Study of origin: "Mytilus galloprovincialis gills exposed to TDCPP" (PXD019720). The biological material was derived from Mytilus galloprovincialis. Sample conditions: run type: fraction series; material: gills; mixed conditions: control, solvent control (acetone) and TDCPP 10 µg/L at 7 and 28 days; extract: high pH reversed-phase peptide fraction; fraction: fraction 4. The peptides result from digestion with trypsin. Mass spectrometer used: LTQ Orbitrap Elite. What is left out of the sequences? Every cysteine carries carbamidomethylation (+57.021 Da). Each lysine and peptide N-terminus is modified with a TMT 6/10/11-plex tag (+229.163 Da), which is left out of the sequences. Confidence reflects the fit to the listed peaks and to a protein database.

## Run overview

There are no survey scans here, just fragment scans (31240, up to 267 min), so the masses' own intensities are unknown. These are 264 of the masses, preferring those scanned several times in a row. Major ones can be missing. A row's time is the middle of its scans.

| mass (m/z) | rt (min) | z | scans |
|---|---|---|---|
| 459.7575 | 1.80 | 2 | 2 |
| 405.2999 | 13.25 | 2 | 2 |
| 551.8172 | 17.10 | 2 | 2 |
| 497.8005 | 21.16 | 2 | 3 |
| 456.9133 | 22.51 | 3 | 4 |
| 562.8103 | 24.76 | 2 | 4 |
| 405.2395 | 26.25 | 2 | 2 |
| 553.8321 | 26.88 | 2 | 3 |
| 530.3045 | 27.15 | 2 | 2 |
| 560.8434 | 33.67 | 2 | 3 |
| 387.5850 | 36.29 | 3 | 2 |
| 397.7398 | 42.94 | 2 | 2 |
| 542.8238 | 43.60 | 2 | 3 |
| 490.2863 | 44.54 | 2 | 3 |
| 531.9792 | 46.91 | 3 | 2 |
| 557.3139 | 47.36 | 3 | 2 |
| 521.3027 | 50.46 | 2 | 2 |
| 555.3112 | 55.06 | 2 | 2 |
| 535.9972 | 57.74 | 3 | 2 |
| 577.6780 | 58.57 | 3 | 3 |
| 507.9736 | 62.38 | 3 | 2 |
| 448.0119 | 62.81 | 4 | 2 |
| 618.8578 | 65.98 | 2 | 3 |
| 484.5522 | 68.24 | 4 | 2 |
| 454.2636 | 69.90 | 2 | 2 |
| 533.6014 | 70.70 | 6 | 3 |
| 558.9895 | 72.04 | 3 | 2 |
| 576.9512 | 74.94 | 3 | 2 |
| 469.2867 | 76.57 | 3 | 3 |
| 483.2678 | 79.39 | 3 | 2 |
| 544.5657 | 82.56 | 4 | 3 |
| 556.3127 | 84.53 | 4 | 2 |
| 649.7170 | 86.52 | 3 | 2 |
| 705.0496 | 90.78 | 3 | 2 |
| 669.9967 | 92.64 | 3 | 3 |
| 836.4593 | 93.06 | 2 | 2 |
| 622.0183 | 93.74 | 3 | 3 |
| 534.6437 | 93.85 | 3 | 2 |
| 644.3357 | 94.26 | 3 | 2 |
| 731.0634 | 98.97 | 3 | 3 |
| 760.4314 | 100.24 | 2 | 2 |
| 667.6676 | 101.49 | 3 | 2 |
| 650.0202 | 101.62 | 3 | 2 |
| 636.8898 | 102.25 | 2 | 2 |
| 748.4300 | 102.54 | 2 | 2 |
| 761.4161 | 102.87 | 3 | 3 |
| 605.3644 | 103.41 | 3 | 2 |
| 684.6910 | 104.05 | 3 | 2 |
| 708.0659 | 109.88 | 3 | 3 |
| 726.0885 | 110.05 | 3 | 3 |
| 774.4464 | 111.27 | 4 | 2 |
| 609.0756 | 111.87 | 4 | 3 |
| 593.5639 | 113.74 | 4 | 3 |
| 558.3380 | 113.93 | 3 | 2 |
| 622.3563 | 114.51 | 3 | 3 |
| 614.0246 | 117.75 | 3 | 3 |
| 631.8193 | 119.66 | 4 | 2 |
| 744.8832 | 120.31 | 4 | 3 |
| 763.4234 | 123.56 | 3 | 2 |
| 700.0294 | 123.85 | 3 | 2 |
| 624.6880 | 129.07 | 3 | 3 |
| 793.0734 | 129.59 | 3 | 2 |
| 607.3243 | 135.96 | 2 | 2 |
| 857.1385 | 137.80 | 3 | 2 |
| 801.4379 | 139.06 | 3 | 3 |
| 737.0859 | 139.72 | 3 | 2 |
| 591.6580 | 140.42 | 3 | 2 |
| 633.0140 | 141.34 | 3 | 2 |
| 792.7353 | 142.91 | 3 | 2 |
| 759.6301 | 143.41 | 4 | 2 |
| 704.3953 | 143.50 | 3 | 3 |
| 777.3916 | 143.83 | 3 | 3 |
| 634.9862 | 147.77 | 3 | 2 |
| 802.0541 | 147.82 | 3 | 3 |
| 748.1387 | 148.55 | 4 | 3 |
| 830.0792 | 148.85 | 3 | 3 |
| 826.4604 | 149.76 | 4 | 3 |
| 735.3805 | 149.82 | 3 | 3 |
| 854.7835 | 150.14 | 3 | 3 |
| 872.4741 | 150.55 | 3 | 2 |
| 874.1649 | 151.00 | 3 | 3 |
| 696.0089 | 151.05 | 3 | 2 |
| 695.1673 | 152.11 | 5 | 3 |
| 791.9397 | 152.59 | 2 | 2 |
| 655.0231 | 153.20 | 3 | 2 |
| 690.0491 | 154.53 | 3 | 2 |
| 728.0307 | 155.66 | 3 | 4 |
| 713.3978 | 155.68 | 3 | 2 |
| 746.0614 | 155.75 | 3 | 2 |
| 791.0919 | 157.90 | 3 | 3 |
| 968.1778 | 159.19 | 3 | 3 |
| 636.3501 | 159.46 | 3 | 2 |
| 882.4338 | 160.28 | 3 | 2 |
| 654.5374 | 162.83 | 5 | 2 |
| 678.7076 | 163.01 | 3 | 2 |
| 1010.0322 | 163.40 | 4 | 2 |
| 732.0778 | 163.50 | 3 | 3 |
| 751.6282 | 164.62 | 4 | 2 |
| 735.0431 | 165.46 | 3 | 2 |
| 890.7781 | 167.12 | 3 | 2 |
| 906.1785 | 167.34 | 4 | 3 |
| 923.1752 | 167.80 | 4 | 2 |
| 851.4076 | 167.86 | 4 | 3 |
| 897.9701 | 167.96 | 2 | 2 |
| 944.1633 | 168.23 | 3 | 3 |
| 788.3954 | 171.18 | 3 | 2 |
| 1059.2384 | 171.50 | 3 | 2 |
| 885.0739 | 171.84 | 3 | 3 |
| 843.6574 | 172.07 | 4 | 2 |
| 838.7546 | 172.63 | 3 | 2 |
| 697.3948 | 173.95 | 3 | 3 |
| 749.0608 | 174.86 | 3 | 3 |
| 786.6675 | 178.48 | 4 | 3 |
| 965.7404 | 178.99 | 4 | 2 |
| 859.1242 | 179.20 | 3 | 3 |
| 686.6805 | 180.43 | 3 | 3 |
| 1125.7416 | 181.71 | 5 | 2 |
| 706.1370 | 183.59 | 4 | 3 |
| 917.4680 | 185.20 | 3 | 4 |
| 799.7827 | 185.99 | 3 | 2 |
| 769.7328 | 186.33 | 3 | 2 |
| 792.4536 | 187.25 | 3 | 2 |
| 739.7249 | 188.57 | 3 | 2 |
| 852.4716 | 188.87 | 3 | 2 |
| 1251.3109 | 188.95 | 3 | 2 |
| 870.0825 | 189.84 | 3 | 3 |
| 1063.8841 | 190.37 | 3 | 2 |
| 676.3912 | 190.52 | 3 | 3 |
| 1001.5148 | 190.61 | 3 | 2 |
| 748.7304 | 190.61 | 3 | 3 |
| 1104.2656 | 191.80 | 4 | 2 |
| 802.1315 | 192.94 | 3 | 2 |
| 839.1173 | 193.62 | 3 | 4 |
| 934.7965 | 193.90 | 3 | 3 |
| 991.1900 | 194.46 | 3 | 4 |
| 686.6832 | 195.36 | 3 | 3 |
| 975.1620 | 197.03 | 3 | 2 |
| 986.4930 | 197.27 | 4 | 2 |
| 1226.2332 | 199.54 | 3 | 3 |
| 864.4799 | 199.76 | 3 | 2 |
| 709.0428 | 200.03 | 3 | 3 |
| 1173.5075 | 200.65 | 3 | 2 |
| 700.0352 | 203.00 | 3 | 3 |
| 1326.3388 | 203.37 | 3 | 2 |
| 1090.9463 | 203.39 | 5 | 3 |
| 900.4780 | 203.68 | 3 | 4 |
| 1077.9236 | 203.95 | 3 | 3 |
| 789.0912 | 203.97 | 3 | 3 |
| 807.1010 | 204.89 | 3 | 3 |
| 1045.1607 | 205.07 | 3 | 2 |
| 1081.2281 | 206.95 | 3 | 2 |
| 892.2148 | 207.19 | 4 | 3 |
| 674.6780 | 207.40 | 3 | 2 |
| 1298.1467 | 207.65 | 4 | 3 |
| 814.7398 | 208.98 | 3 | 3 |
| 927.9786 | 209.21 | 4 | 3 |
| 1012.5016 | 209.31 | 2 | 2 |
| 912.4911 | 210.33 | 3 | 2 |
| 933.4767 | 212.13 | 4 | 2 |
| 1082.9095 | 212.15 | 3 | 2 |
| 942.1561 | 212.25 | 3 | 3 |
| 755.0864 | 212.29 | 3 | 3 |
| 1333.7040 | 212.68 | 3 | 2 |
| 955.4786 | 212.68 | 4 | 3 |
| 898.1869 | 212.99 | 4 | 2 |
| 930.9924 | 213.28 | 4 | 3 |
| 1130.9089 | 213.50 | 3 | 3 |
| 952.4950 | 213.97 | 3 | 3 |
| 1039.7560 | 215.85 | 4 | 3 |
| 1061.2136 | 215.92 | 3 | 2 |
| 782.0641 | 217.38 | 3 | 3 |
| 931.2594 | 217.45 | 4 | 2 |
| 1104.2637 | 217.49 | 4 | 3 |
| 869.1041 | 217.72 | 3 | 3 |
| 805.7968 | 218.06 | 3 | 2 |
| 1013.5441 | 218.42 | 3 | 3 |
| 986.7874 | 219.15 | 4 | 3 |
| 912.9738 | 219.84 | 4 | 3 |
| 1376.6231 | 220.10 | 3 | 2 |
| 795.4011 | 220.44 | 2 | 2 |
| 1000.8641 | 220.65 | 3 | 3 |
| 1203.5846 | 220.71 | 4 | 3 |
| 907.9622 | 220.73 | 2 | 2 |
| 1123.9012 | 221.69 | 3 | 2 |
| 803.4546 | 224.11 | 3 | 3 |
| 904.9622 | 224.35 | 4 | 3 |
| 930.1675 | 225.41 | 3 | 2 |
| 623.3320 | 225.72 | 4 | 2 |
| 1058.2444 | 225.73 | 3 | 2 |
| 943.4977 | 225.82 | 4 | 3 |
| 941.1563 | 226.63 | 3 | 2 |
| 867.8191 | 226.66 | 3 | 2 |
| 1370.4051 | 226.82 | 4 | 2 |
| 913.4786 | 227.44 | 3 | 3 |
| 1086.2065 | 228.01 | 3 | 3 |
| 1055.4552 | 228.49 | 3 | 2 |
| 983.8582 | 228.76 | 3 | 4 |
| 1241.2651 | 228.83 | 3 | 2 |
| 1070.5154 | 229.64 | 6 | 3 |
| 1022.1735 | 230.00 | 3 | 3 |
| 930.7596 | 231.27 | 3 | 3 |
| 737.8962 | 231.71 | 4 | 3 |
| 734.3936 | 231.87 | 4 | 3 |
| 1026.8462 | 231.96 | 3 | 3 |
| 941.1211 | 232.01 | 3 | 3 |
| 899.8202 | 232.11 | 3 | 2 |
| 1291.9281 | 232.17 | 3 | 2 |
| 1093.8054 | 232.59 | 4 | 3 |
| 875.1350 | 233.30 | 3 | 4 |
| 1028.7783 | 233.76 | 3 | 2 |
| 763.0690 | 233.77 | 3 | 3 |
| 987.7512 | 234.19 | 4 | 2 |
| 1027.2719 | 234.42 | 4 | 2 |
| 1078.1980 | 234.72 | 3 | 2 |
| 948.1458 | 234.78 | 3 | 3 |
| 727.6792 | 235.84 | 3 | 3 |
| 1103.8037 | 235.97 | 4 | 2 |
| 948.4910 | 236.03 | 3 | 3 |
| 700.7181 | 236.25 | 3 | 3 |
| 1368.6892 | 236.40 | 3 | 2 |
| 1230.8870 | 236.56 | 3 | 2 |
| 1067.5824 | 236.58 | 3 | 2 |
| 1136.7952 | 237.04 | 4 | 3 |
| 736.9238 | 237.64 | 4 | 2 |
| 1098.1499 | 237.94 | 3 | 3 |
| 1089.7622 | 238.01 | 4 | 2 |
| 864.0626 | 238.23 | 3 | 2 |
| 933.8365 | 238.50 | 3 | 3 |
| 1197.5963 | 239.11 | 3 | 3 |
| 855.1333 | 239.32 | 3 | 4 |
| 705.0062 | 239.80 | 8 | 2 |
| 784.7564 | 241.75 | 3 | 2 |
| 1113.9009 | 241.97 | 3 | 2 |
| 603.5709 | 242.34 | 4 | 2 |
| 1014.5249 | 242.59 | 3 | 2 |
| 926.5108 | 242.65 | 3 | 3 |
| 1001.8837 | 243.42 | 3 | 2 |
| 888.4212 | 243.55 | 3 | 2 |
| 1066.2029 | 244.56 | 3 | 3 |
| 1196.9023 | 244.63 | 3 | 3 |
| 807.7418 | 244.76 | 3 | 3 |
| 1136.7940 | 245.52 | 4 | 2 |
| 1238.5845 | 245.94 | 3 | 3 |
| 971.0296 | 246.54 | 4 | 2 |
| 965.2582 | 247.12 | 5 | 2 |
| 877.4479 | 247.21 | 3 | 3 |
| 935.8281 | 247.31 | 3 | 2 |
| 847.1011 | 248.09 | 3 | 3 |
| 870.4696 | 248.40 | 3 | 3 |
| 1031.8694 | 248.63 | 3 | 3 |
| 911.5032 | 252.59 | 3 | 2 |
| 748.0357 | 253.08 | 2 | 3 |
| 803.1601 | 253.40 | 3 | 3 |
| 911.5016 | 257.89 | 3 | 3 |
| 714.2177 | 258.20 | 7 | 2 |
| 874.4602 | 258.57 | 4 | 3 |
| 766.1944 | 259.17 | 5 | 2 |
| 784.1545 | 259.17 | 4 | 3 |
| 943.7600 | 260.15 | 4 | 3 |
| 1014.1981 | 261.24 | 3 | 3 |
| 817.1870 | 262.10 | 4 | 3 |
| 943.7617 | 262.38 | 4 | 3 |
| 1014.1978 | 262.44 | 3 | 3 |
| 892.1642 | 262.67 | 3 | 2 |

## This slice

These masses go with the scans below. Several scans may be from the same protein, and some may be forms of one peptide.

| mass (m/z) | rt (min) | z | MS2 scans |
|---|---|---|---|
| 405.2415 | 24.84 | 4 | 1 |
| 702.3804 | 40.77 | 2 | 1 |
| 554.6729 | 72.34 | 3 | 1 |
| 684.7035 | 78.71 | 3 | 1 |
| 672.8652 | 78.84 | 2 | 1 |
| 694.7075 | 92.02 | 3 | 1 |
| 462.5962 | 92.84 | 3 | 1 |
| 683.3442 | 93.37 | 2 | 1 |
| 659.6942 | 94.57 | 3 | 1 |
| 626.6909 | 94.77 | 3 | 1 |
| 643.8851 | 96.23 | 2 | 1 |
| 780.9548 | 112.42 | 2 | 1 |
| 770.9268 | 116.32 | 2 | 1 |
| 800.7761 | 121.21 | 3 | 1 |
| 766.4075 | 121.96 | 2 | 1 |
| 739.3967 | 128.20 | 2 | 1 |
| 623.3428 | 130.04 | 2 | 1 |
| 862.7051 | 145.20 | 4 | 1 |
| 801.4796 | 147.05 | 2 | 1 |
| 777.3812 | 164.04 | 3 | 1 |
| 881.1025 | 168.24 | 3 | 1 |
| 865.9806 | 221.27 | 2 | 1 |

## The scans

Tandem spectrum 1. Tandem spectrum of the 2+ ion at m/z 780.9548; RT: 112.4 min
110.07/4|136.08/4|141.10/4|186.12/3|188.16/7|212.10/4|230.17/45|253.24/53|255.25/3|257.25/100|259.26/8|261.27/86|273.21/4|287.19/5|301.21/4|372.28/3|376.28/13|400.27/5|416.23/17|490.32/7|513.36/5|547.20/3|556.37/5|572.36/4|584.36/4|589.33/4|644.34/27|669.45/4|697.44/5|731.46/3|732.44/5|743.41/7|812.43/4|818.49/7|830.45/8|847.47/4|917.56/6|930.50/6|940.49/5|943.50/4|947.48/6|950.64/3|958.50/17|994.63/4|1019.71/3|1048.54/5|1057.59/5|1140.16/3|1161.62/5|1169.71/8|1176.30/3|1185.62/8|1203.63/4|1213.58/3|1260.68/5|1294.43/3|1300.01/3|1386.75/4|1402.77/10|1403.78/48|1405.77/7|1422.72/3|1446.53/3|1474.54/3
Peptide candidates: {"GILSNDNLEK": "85%", "another sequence or form": "15%"}
Ions assigned:
230.17 → intact tag
287.19 → b(1)
372.28 → a(2)
376.28 → y(1)
400.27 → b(2)
513.36 → b(3)
732.44 → y(4)
812.43 → b(6)-NH3
830.45 → y(5)-NH3
847.47 → y(5)
943.50 → b(7)
1048.54 → y(7)
1161.62 → y(8)
1185.62 → b(9)

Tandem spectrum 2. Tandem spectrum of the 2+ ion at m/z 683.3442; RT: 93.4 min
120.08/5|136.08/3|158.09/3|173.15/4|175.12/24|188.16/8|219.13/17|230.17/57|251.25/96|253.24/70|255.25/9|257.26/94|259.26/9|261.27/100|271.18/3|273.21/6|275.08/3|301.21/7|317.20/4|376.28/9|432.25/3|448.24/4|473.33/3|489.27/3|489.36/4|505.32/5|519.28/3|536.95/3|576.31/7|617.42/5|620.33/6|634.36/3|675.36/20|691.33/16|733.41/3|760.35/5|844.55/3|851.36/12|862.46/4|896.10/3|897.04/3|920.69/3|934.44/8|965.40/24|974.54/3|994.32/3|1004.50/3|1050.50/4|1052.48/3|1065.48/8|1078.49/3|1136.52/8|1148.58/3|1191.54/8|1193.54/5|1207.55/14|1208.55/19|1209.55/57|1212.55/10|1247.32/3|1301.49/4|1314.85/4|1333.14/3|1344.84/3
Peptide candidates: {"AMGSDCNLLR": "99%"}
Ions assigned:
158.09 → y(1)-NH3
175.12 → y(1)
230.17 → intact tag
271.18 → y(2)-NH3
273.21 → a(1)
301.21 → b(1)
432.25 → b(2)
489.27 → b(3)
576.31 → b(4)
675.36 → y(5)
691.33 → b(5)
851.36 → b(6)
934.44 → y(8)
965.40 → b(7)
1065.48 → y(9)
1078.49 → b(8)
Another precursor seems to contribute: SMATLEEK [z=2] - y(1) 376.28, b(2) 448.24, y(2) 505.32, b(3) 519.28, b(4) 620.33, y(3) 634.36, b(5) 733.41, b(6) 862.46

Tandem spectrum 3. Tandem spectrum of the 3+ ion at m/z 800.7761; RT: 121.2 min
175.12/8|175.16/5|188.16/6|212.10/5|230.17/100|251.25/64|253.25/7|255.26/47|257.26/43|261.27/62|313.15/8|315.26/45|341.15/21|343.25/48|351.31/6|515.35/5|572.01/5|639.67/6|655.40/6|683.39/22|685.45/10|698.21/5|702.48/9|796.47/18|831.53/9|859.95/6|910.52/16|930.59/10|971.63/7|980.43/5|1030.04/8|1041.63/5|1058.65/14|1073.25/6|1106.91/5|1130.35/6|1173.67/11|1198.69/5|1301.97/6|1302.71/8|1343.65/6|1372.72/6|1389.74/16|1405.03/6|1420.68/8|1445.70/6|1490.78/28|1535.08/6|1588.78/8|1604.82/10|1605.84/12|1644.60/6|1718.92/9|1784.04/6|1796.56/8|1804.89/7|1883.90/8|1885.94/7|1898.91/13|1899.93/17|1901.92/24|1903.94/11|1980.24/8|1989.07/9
Peptide candidates: {"LPGGELNTSEDQVEGLKR": "99%"}
Ions assigned:
175.12 → y(1)
212.10 → int(PGG)
230.17 → intact tag
315.26 → a(1)
341.15 → int(PGGE)
343.25 → b(1)
515.35 → y(2)-NH3
655.40 → a(5)
683.39 → b(5)
685.45 → y(4)-NH3
702.48 → y(4)
796.47 → b(6)
831.53 → y(5)
910.52 → b(7)
930.59 → y(6)
1041.63 → y(7)-NH3
1058.65 → y(7)
1173.67 → y(8)
1302.71 → y(9)
1372.72 → y(10)-NH3
1389.74 → y(10)
1490.78 → y(11)
1604.82 → y(12)

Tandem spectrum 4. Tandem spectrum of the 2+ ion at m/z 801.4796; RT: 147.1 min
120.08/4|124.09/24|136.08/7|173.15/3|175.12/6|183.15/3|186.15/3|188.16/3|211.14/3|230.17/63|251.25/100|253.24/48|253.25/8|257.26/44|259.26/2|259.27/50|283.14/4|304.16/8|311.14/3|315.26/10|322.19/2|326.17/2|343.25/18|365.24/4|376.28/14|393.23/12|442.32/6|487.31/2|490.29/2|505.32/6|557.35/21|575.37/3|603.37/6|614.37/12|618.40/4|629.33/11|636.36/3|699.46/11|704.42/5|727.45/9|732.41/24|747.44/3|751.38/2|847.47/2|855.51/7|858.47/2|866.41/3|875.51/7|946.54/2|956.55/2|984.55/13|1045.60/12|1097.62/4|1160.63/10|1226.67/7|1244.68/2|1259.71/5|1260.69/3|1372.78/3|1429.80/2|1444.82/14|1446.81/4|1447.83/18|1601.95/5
Peptide candidates: {"LVADINEIEK": "25%", "LVDAINEEIK": "15%", "LVADINEEIK": "10%", "another sequence or form": "50%"}
Two adjacent residues could be the other way round.
Ions assigned (top candidate):
230.17 → intact tag
315.26 → a(1)
343.25 → b(1)
376.28 → y(1)
442.32 → b(2)
487.31 → y(2)-H2O
505.32 → y(2)
618.40 → y(3)
747.44 → y(4)
855.51 → b(6)
956.55 → y(6)-H2O
984.55 → b(7)
1160.63 → y(8)
1226.67 → b(9)
1259.71 → y(9)
1601.95 → precursor

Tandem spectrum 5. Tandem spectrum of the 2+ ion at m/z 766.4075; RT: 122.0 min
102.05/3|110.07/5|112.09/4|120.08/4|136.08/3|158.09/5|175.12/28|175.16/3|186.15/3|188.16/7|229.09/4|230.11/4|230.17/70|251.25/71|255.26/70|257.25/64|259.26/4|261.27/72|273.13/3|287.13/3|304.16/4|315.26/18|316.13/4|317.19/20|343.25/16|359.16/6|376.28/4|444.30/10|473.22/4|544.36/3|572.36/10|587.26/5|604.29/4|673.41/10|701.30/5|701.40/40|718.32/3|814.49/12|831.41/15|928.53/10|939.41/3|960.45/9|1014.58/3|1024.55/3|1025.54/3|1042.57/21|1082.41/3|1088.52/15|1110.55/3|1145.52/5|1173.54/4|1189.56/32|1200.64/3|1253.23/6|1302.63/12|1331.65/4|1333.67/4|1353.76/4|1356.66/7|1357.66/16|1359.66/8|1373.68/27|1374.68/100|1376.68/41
Peptide candidates: {"LTQEINNWER": "99%"}
Ions assigned:
102.05 → immonium E
112.09 → immonium R-NH3
158.09 → y(1)-NH3
175.12 → y(1)
230.17 → intact tag
287.13 → y(2)-NH3
304.16 → y(2)
315.26 → a(1)
343.25 → b(1)
359.16 → int(TQE)
444.30 → b(2)
473.22 → y(3)-NH3
544.36 → a(3)
572.36 → b(3)
587.26 → y(4)-NH3
604.29 → y(4)
673.41 → a(4)
701.30 → y(5)-NH3
701.40 → b(4)
718.32 → y(5)
814.49 → b(5)
831.41 → y(6)
928.53 → b(6)
960.45 → y(7)
1014.58 → a(7)
1024.55 → b(7)-H2O
1025.54 → b(7)-NH3
1042.57 → b(7)
1088.52 → y(8)
1189.56 → y(9)

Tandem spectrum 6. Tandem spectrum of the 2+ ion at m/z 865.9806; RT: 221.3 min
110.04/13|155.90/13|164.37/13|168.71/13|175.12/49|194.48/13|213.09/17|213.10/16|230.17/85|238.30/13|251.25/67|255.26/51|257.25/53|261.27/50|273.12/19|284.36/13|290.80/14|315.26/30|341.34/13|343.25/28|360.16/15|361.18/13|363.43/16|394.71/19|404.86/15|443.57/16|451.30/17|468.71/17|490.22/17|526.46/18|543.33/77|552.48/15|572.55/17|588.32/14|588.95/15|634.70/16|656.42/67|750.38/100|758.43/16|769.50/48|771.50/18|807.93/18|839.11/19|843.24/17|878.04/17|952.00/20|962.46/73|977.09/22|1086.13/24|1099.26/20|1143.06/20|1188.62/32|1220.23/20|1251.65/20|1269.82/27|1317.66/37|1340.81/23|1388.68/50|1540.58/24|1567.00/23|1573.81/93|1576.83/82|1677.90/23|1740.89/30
Peptide candidates: {"IAELIPDFLEADR": "99%"}
Ions assigned:
175.12 → y(1)
230.17 → intact tag
273.12 → y(2)-NH3
315.26 → a(1)
343.25 → b(1)
360.16 → int(PDF)
361.18 → y(3)
490.22 → y(4)
543.33 → b(3)
656.42 → b(4)
750.38 → y(6)
769.50 → b(5)
962.46 → y(8)
1188.62 → y(10)
1317.66 → y(11)

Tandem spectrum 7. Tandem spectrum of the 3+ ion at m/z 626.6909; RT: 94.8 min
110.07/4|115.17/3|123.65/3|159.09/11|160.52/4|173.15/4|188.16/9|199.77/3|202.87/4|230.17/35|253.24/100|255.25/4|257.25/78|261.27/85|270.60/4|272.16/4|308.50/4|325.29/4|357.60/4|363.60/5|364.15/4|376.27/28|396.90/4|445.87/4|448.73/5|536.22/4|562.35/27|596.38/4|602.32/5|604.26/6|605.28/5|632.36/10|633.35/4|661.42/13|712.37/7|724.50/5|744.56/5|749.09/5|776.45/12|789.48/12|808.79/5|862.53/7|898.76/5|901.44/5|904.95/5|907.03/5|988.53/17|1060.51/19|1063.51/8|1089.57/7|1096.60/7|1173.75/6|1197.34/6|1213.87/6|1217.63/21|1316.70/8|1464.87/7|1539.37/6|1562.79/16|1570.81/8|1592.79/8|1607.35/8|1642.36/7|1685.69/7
Peptide candidates: {"SKDTPDDVWK": "99%"}
Ions assigned:
159.09 → immonium W
230.17 → intact tag
376.27 → y(1)
562.35 → y(2)
661.42 → y(3)
776.45 → y(4)
789.48 → b(3)
988.53 → y(6)
1089.57 → y(7)
1217.63 → b(7)
1316.70 → b(8)

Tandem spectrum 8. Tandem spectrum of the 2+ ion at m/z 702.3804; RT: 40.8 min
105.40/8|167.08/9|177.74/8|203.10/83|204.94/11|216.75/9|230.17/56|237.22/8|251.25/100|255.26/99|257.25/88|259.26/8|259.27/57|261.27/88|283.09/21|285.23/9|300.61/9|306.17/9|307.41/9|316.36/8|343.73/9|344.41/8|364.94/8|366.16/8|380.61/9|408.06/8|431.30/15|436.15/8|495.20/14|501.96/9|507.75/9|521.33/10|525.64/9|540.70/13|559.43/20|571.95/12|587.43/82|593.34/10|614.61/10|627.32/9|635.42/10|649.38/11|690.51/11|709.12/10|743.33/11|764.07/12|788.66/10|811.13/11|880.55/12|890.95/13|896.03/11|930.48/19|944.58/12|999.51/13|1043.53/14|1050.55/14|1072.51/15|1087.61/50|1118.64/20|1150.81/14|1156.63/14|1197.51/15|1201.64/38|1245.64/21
Peptide candidates: {"KPNSSDNPS": "85%", "another sequence or form": "15%"}
Ions assigned:
203.10 → y(2)
230.17 → intact tag
559.43 → a(1)
587.43 → b(1)
1087.61 → b(6)
1201.64 → b(7)

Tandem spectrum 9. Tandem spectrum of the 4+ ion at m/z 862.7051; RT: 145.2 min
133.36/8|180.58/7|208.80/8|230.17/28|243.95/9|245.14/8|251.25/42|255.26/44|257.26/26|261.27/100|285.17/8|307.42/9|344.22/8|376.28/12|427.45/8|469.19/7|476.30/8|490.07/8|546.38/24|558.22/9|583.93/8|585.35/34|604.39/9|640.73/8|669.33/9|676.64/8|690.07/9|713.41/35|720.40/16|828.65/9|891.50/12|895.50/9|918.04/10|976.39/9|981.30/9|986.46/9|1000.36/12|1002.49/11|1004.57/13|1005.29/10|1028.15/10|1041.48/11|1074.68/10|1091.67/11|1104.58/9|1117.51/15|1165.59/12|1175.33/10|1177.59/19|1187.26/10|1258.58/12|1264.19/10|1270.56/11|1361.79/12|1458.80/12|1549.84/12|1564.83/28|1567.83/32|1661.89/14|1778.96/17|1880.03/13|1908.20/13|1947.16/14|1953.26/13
Peptide candidates: {"NLQQCEDNNTGIQTQLDAVKDEVK": "90%"}
Ions assigned:
230.17 → intact tag
344.22 → b(1)
376.28 → y(1)
585.35 → b(3)
604.39 → y(3)
713.41 → b(4)
1002.49 → b(6)
1117.51 → b(7)
1361.79 → y(8)

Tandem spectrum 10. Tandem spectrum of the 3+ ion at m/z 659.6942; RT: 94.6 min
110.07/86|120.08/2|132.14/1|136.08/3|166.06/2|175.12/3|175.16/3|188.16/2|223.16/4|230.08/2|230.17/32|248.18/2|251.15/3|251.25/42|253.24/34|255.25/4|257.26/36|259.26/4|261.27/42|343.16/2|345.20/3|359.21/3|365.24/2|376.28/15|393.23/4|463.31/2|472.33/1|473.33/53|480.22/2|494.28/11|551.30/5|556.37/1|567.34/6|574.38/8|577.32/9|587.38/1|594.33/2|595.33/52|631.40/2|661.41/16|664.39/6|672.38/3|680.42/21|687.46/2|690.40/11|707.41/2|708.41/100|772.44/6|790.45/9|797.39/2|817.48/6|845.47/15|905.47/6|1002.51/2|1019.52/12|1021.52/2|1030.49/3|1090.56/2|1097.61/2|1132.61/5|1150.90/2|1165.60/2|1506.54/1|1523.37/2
Peptide candidates: {"YTTLHLNDESTPK": "99%"}
Ions assigned:
110.07 → immonium H
136.08 → immonium Y
223.16 → int(LH-CO)
230.08 → int(ND)
230.17 → intact tag
251.15 → int(LH)
343.16 → int(LND)
365.24 → a(1)
376.28 → y(1)
393.23 → b(1)
473.33 → y(2)
480.22 → int(HLND)
494.28 → b(2)
556.37 → y(3)-H2O
567.34 → a(3)
574.38 → y(3)
577.32 → b(3)-H2O
595.33 → b(3)
661.41 → y(4)
680.42 → a(4)
690.40 → b(4)-H2O
708.41 → b(4)
772.44 → y(5)-H2O
790.45 → y(5)
817.48 → a(5)
845.47 → b(5)
905.47 → y(6)
1019.52 → y(7)
1132.61 → y(8)

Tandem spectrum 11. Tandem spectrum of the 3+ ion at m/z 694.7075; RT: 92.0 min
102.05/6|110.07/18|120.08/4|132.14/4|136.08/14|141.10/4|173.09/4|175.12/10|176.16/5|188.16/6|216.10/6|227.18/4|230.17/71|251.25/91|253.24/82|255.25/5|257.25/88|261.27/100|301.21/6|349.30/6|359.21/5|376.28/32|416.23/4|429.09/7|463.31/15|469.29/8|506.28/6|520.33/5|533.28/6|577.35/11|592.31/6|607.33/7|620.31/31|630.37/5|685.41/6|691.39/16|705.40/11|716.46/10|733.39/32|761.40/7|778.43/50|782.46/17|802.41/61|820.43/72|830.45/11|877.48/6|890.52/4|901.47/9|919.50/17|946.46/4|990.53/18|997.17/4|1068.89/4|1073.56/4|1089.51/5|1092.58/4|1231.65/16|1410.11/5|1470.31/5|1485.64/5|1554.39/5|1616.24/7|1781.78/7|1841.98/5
Peptide candidates: {"SESSLSVATNVSNNSK": "99%"}
Ions assigned:
102.05 → immonium E
230.17 → intact tag
376.28 → y(1)
463.31 → y(2)
533.28 → b(3)
577.35 → y(3)
592.31 → a(4)
620.31 → b(4)
691.39 → y(4)
705.40 → a(5)
733.39 → b(5)
761.40 → y(5)-NH3
778.43 → y(5)
802.41 → b(6)-H2O
820.43 → b(6)
877.48 → y(6)
901.47 → b(7)-H2O
919.50 → b(7)
990.53 → b(8)
1073.56 → b(9)-H2O
1092.58 → y(8)

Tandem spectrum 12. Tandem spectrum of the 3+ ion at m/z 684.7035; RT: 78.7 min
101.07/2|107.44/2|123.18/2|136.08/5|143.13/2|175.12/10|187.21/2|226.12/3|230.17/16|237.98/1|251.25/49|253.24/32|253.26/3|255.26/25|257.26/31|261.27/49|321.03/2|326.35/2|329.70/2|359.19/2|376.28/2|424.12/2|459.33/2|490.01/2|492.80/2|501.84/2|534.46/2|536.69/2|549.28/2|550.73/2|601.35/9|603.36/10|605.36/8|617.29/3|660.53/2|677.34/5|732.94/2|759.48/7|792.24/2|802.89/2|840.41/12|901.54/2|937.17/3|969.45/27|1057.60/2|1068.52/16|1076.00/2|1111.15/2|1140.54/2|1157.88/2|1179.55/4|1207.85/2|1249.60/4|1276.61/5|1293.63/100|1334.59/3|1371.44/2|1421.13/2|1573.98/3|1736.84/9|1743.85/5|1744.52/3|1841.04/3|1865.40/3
Peptide candidates: {"KGDPQVEYQCTIR": "99%"}
Ions assigned:
101.07 → immonium Q
136.08 → immonium Y
175.12 → y(1)
230.17 → intact tag
492.80 → b(5)(2+)
549.28 → y(4)
617.29 → int(PQVEY)
677.34 → y(5)
759.48 → b(3)
840.41 → y(6)
969.45 → y(7)
1068.52 → y(8)
1179.55 → y(9)-NH3
1276.61 → y(10)-NH3
1293.63 → y(10)

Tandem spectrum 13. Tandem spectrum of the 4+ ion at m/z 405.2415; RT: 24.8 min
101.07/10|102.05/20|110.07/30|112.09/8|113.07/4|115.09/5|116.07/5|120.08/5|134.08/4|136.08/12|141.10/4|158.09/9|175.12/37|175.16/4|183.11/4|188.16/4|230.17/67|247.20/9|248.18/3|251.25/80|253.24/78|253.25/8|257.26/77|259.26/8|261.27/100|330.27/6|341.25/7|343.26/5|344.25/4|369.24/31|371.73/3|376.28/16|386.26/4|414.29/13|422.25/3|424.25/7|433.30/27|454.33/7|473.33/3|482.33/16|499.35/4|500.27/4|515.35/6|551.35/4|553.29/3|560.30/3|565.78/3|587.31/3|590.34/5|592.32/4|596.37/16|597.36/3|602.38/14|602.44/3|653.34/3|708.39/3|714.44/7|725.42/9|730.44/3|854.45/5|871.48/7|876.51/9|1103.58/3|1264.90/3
Peptide candidates: {"RLNEEQSKR": "99%"}
Ions assigned:
101.07 → immonium Q
102.05 → immonium E
112.09 → immonium R-NH3
158.09 → y(1)-NH3
175.12 → y(1)
230.17 → intact tag
371.73 → b(4)(2+)
482.33 → b(2)-NH3
499.35 → b(2)
500.27 → b(6)(2+)
515.35 → y(2)-NH3
560.30 → y(7)(2+)
596.37 → b(3)-NH3
602.38 → y(3)-NH3
725.42 → b(4)-NH3
730.44 → y(4)-NH3
854.45 → b(5)-NH3
871.48 → b(5)
876.51 → y(5)

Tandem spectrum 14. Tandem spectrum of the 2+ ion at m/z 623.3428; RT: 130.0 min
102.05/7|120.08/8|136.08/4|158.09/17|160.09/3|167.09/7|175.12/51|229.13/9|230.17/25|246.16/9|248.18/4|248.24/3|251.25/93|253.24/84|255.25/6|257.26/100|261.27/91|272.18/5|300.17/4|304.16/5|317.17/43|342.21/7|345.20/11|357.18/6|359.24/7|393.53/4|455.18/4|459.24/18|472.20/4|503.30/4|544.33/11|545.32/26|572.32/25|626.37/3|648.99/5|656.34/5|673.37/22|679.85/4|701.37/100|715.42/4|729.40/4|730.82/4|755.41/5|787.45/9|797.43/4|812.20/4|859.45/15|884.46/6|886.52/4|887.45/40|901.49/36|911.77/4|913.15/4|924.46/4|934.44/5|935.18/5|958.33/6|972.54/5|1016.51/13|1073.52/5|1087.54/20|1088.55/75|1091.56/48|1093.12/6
Peptide candidates: {"DNLEWLAR": "99%"}
Ions assigned:
102.05 → immonium E
158.09 → y(1)-NH3
175.12 → y(1)
229.13 → y(2)-NH3
230.17 → intact tag
246.16 → y(2)
342.21 → y(3)-NH3
345.20 → b(1)
357.18 → int(NLE)
359.24 → y(3)
459.24 → b(2)
544.33 → a(3)
545.32 → y(4)
572.32 → b(3)
656.34 → y(5)-H2O
673.37 → a(4)
701.37 → b(4)
787.45 → y(6)
859.45 → a(5)
884.46 → y(7)-NH3
887.45 → b(5)
901.49 → y(7)

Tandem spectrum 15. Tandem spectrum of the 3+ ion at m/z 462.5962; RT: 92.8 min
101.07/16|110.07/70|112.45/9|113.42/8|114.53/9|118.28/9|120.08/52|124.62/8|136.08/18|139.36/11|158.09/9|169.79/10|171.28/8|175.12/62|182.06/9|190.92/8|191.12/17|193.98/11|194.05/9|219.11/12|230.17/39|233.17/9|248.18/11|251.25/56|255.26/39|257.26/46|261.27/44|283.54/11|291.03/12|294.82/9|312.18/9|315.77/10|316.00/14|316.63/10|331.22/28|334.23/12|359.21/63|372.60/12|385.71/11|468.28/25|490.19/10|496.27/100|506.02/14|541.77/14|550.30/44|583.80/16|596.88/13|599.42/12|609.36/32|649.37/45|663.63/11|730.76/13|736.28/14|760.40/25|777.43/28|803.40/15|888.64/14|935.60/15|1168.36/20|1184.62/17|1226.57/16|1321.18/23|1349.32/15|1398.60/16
Peptide candidates: {"EHLQVFIDR": "99%"}
Ions assigned:
101.07 → immonium Q
110.07 → immonium H
120.08 → immonium F
158.09 → y(1)-NH3
175.12 → y(1)
230.17 → intact tag
331.22 → a(1)
359.21 → b(1)
468.28 → a(2)
496.27 → b(2)
550.30 → y(4)
609.36 → b(3)
649.37 → y(5)
760.40 → y(6)-NH3
777.43 → y(6)

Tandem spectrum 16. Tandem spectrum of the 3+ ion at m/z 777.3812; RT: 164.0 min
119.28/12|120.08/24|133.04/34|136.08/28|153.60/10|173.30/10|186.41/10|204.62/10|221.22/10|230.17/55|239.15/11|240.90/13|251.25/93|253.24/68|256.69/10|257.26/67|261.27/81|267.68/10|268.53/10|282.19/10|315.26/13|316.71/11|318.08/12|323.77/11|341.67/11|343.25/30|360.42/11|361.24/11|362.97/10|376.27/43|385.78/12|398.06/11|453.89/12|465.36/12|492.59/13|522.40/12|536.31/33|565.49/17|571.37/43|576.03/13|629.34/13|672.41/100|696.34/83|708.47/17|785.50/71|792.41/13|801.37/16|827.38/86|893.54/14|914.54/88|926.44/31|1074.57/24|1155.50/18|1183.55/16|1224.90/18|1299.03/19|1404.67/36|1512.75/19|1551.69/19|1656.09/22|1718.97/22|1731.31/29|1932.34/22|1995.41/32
Peptide candidates: {"LIDTLECTNDVMCCK": "99%"}
Ions assigned:
133.04 → immonium C(cam)
230.17 → intact tag
315.26 → a(1)
343.25 → b(1)
376.27 → y(1)
536.31 → y(2)
571.37 → b(3)
672.41 → b(4)
696.34 → y(3)
785.50 → b(5)
827.38 → y(4)
914.54 → b(6)
926.44 → y(5)
1074.57 → b(7)
1155.50 → y(7)
1404.67 → b(10)

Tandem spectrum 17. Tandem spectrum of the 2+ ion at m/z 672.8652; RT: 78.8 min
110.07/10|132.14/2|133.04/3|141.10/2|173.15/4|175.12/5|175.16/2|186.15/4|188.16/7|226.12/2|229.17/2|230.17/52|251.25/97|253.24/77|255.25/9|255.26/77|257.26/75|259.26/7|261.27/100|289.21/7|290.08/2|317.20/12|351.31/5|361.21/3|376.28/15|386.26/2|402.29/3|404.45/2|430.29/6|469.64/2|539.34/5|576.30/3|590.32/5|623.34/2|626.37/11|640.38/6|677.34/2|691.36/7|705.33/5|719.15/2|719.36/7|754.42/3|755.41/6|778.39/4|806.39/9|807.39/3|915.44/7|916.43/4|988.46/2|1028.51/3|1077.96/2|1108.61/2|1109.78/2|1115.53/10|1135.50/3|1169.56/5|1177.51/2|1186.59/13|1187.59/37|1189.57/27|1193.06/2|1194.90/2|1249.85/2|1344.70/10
Peptide candidates: {"SICESYK": "90%"}
Ions assigned:
133.04 → immonium C(cam)
230.17 → intact tag
289.21 → a(1)
317.20 → b(1)
376.28 → y(1)
402.29 → a(2)
430.29 → b(2)
539.34 → y(2)
590.32 → b(3)
626.37 → y(3)
691.36 → a(4)
719.36 → b(4)
755.41 → y(4)
806.39 → b(5)
915.44 → y(5)

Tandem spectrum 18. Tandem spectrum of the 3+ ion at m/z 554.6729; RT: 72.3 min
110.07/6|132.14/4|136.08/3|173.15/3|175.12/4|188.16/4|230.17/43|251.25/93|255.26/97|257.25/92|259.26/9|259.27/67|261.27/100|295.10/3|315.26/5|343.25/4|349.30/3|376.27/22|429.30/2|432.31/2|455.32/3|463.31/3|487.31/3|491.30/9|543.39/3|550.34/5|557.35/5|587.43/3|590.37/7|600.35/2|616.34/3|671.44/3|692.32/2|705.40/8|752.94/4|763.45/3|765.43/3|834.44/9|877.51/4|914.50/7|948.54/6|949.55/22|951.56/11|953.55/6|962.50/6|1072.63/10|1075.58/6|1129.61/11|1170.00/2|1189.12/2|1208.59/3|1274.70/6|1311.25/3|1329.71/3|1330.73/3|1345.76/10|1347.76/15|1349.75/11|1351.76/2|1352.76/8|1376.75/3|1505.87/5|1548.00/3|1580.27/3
Peptide candidates: {"KLQEDVDK": "90%"}
Ions assigned:
230.17 → intact tag
376.27 → y(1)
491.30 → y(2)
587.43 → b(1)
590.37 → y(3)
705.40 → y(4)
834.44 → y(5)
962.50 → y(6)
1072.63 → b(5)
1075.58 → y(7)

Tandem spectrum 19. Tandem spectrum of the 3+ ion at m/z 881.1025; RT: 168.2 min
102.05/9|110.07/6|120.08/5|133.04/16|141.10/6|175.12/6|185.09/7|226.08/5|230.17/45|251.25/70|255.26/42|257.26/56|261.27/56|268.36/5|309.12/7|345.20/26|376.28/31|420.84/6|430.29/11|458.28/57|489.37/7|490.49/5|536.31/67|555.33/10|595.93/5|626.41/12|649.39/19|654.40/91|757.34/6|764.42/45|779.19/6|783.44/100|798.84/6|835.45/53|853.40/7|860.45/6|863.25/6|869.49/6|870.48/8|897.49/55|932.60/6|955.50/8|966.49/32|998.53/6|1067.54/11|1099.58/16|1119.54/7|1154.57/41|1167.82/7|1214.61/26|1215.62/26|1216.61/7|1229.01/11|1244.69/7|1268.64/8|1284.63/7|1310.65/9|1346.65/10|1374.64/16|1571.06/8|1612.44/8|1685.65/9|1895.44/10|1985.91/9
Peptide candidates: {"DLPVENTTDCLSTMADICK": "99%"}
Ions assigned:
102.05 → immonium E
133.04 → immonium C(cam)
230.17 → intact tag
345.20 → b(1)
376.28 → y(1)
430.29 → a(2)
458.28 → b(2)
536.31 → y(2)
555.33 → b(3)
626.41 → a(4)
649.39 → y(3)
654.40 → b(4)
764.42 → y(4)
783.44 → b(5)
835.45 → y(5)
869.49 → a(6)
897.49 → b(6)
966.49 → y(6)
998.53 → b(7)
1067.54 → y(7)
1099.58 → b(8)
1154.57 → y(8)
1214.61 → b(9)
1346.65 → a(10)
1374.64 → b(10)

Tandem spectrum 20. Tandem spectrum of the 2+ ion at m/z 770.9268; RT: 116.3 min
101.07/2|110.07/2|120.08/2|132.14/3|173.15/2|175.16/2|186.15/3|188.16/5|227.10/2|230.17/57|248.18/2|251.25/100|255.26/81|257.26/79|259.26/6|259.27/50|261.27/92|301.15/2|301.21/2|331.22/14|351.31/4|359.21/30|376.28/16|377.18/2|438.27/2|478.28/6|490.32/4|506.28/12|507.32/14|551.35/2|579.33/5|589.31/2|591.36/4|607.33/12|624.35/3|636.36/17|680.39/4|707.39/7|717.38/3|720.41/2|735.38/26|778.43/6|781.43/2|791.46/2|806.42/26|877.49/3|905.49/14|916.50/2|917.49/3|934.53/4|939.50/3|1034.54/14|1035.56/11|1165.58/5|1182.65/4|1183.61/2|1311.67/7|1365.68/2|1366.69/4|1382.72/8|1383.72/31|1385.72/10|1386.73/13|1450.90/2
Peptide candidates: {"EFTQAVEMK": "99%"}
Ions assigned:
101.07 → immonium Q
120.08 → immonium F
230.17 → intact tag
301.15 → int(TQA)
331.22 → a(1)
359.21 → b(1)
376.28 → y(1)
377.18 → int(FTQ)
478.28 → a(2)
506.28 → b(2)
507.32 → y(2)
579.33 → a(3)
589.31 → b(3)-H2O
607.33 → b(3)
636.36 → y(3)
707.39 → a(4)
717.38 → b(4)-H2O
735.38 → b(4)
905.49 → b(6)
917.49 → y(6)-NH3
934.53 → y(6)
1034.54 → b(7)
1165.58 → b(8)
1182.65 → y(8)

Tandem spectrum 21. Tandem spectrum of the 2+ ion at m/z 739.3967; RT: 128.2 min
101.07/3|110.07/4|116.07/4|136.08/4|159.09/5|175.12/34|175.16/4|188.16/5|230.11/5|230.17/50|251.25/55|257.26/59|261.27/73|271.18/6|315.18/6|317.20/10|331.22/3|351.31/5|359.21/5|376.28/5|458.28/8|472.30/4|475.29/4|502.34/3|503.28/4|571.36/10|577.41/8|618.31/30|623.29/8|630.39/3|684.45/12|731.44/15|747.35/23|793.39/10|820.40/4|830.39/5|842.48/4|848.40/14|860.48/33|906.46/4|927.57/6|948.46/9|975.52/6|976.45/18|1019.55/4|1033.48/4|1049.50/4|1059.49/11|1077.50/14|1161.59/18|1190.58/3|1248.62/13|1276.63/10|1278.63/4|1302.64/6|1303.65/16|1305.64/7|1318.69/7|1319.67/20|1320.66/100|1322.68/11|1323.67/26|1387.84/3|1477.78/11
Peptide candidates: {"SWDETQTLLR": "99%"}
Ions assigned:
101.07 → immonium Q
159.09 → immonium W
175.12 → y(1)
230.17 → intact tag
271.18 → y(2)-NH3
317.20 → b(1)
475.29 → a(2)
502.34 → y(4)
503.28 → b(2)
618.31 → b(3)
630.39 → y(5)
731.44 → y(6)
747.35 → b(4)
820.40 → a(5)
830.39 → b(5)-H2O
842.48 → y(7)-H2O
848.40 → b(5)
860.48 → y(7)
948.46 → a(6)
975.52 → y(8)
976.45 → b(6)
1059.49 → b(7)-H2O
1077.50 → b(7)
1161.59 → y(9)
1190.58 → b(8)
1477.78 → precursor

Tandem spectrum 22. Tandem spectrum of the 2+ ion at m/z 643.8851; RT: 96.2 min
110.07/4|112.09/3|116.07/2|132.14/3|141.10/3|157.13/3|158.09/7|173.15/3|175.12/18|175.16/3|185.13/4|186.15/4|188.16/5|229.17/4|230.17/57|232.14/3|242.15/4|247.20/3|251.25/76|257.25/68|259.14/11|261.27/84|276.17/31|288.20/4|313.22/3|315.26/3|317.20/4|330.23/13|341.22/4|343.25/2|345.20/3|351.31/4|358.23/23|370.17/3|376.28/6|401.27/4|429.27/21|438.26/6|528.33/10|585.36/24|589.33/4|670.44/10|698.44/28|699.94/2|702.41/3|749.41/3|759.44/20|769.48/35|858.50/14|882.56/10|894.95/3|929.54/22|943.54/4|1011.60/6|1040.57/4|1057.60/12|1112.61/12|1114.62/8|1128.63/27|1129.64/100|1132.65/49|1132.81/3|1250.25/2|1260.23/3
Peptide candidates: {"QAVGIALETR": "99%"}
Ions assigned:
112.09 → immonium R-NH3
158.09 → y(1)-NH3
175.12 → y(1)
230.17 → intact tag
242.15 → int(GIA)
259.14 → y(2)-NH3
276.17 → y(2)
330.23 → a(1)
341.22 → int(AVGI)
358.23 → b(1)
401.27 → a(2)
429.27 → b(2)
528.33 → b(3)
585.36 → b(4)
589.33 → y(5)
670.44 → a(5)
698.44 → b(5)
702.41 → y(6)
759.44 → y(7)
769.48 → b(6)
858.50 → y(8)
882.56 → b(7)
929.54 → y(9)
1011.60 → b(8)

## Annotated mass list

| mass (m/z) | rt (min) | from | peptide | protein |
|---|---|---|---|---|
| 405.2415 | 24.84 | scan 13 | RLNEEQSKR | Uncharacterized protein (A0A8B6HDP9) |
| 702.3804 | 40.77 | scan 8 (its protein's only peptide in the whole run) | KPNSSDNPS | Complex III assembly factor LYRM7 (A0A8B6ES20) (rests on one peptide) |
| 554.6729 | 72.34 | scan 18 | KLQEDVDK | Uncharacterized protein (A0A8B6HDP9) |
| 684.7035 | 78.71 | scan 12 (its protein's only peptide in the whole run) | KGDPQVEYQCTIR | FERM domain-containing protein (A0A8B6CA82) (rests on one peptide) |
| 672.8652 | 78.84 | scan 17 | SICESYK | Protein kinase domain-containing protein (A0A8B6DPF9) |
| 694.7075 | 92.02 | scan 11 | SESSLSVATNVSNNSK | Uncharacterized protein (A0A8B6BU79) |
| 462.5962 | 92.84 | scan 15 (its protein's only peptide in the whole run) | EHLQVFIDR | ATP-binding cassette, subfamily F, member 3 (A0A8B6CGB8) (rests on one peptide) |
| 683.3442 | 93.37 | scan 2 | AMGSDCNLLR | Fibulin-1 (A0A8B6GX54) |
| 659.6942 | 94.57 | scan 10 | YTTLHLNDESTPK | CYRIA/CYRIB Rac1 binding domain-containing protein (A0A8B6FTK4) |
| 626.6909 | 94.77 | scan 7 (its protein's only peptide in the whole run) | SKDTPDDVWK | THO complex subunit 4 (A0A8B6CH34) (rests on one peptide) |
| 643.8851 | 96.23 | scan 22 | QAVGIALETR | 26S proteasome regulatory subunit N2 (A0A8B6FQD5) |
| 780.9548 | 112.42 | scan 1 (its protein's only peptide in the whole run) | GILSNDNLEK | Death domain-containing protein (A0A8B6FGH7) (rests on one peptide) |
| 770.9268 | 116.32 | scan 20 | EFTQAVEMK | Prohibitin (A0A8B6G5S6) |
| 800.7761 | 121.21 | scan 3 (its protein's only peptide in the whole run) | LPGGELNTSEDQVEGLKR | Cleavage and polyadenylation specificity factor subunit 5 (A0A8B6C639) (rests on one peptide) |
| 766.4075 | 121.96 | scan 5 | LTQEINNWER | Protein kinase domain-containing protein (A0A8B6DPF9) |
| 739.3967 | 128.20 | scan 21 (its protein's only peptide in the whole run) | SWDETQTLLR | Tetraspanin (A0A8B6D463) (rests on one peptide) |
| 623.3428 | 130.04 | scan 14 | DNLEWLAR | 26S proteasome regulatory subunit N2 (A0A8B6FQD5) |
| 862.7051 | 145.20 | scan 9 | NLQQCEDNNTGIQTQLDAVKDEVK | Uncharacterized protein (A0A8B6HDP9) |
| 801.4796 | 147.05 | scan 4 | LVADINEIEK (only a guess) | - |
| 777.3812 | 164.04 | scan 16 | LIDTLECTNDVMCCK | Uncharacterized protein (A0A8B6BU79) |
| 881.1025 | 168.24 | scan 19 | DLPVENTTDCLSTMADICK | CYRIA/CYRIB Rac1 binding domain-containing protein (A0A8B6FTK4) |
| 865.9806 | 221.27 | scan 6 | IAELIPDFLEADR | Protein kinase domain-containing protein (A0A8B6DPF9) |

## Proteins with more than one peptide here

- Scans 5, 6 and 17: 3 peptides of Protein kinase domain-containing protein (MGAL_10B041998, A0A8B6DPF9). These scans cover residues 490-499, 635-647 and 1035-1041 of its 1327 residues.
- Scans 9, 13 and 18: 3 peptides of Uncharacterized protein (MGAL_10B064782, A0A8B6HDP9). These scans cover residues 62-70, 92-99 and 117-140 of its 503 residues.
- Scans 10 and 19: 2 peptides of CYRIA/CYRIB Rac1 binding domain-containing protein (MGAL_10B050588, A0A8B6FTK4). These scans cover residues 215-233 and 306-318 of its 327 residues.
- Scans 11 and 16: 2 peptides of Uncharacterized protein (MGAL_10B022933, A0A8B6BU79). These scans cover residues 6-21 and 32-46 of its 327 residues.
- Scans 14 and 22: 2 peptides of 26S proteasome regulatory subunit N2 (MGAL_10B036886, A0A8B6FQD5). These scans cover residues 143-152 and 397-404 of its 517 residues.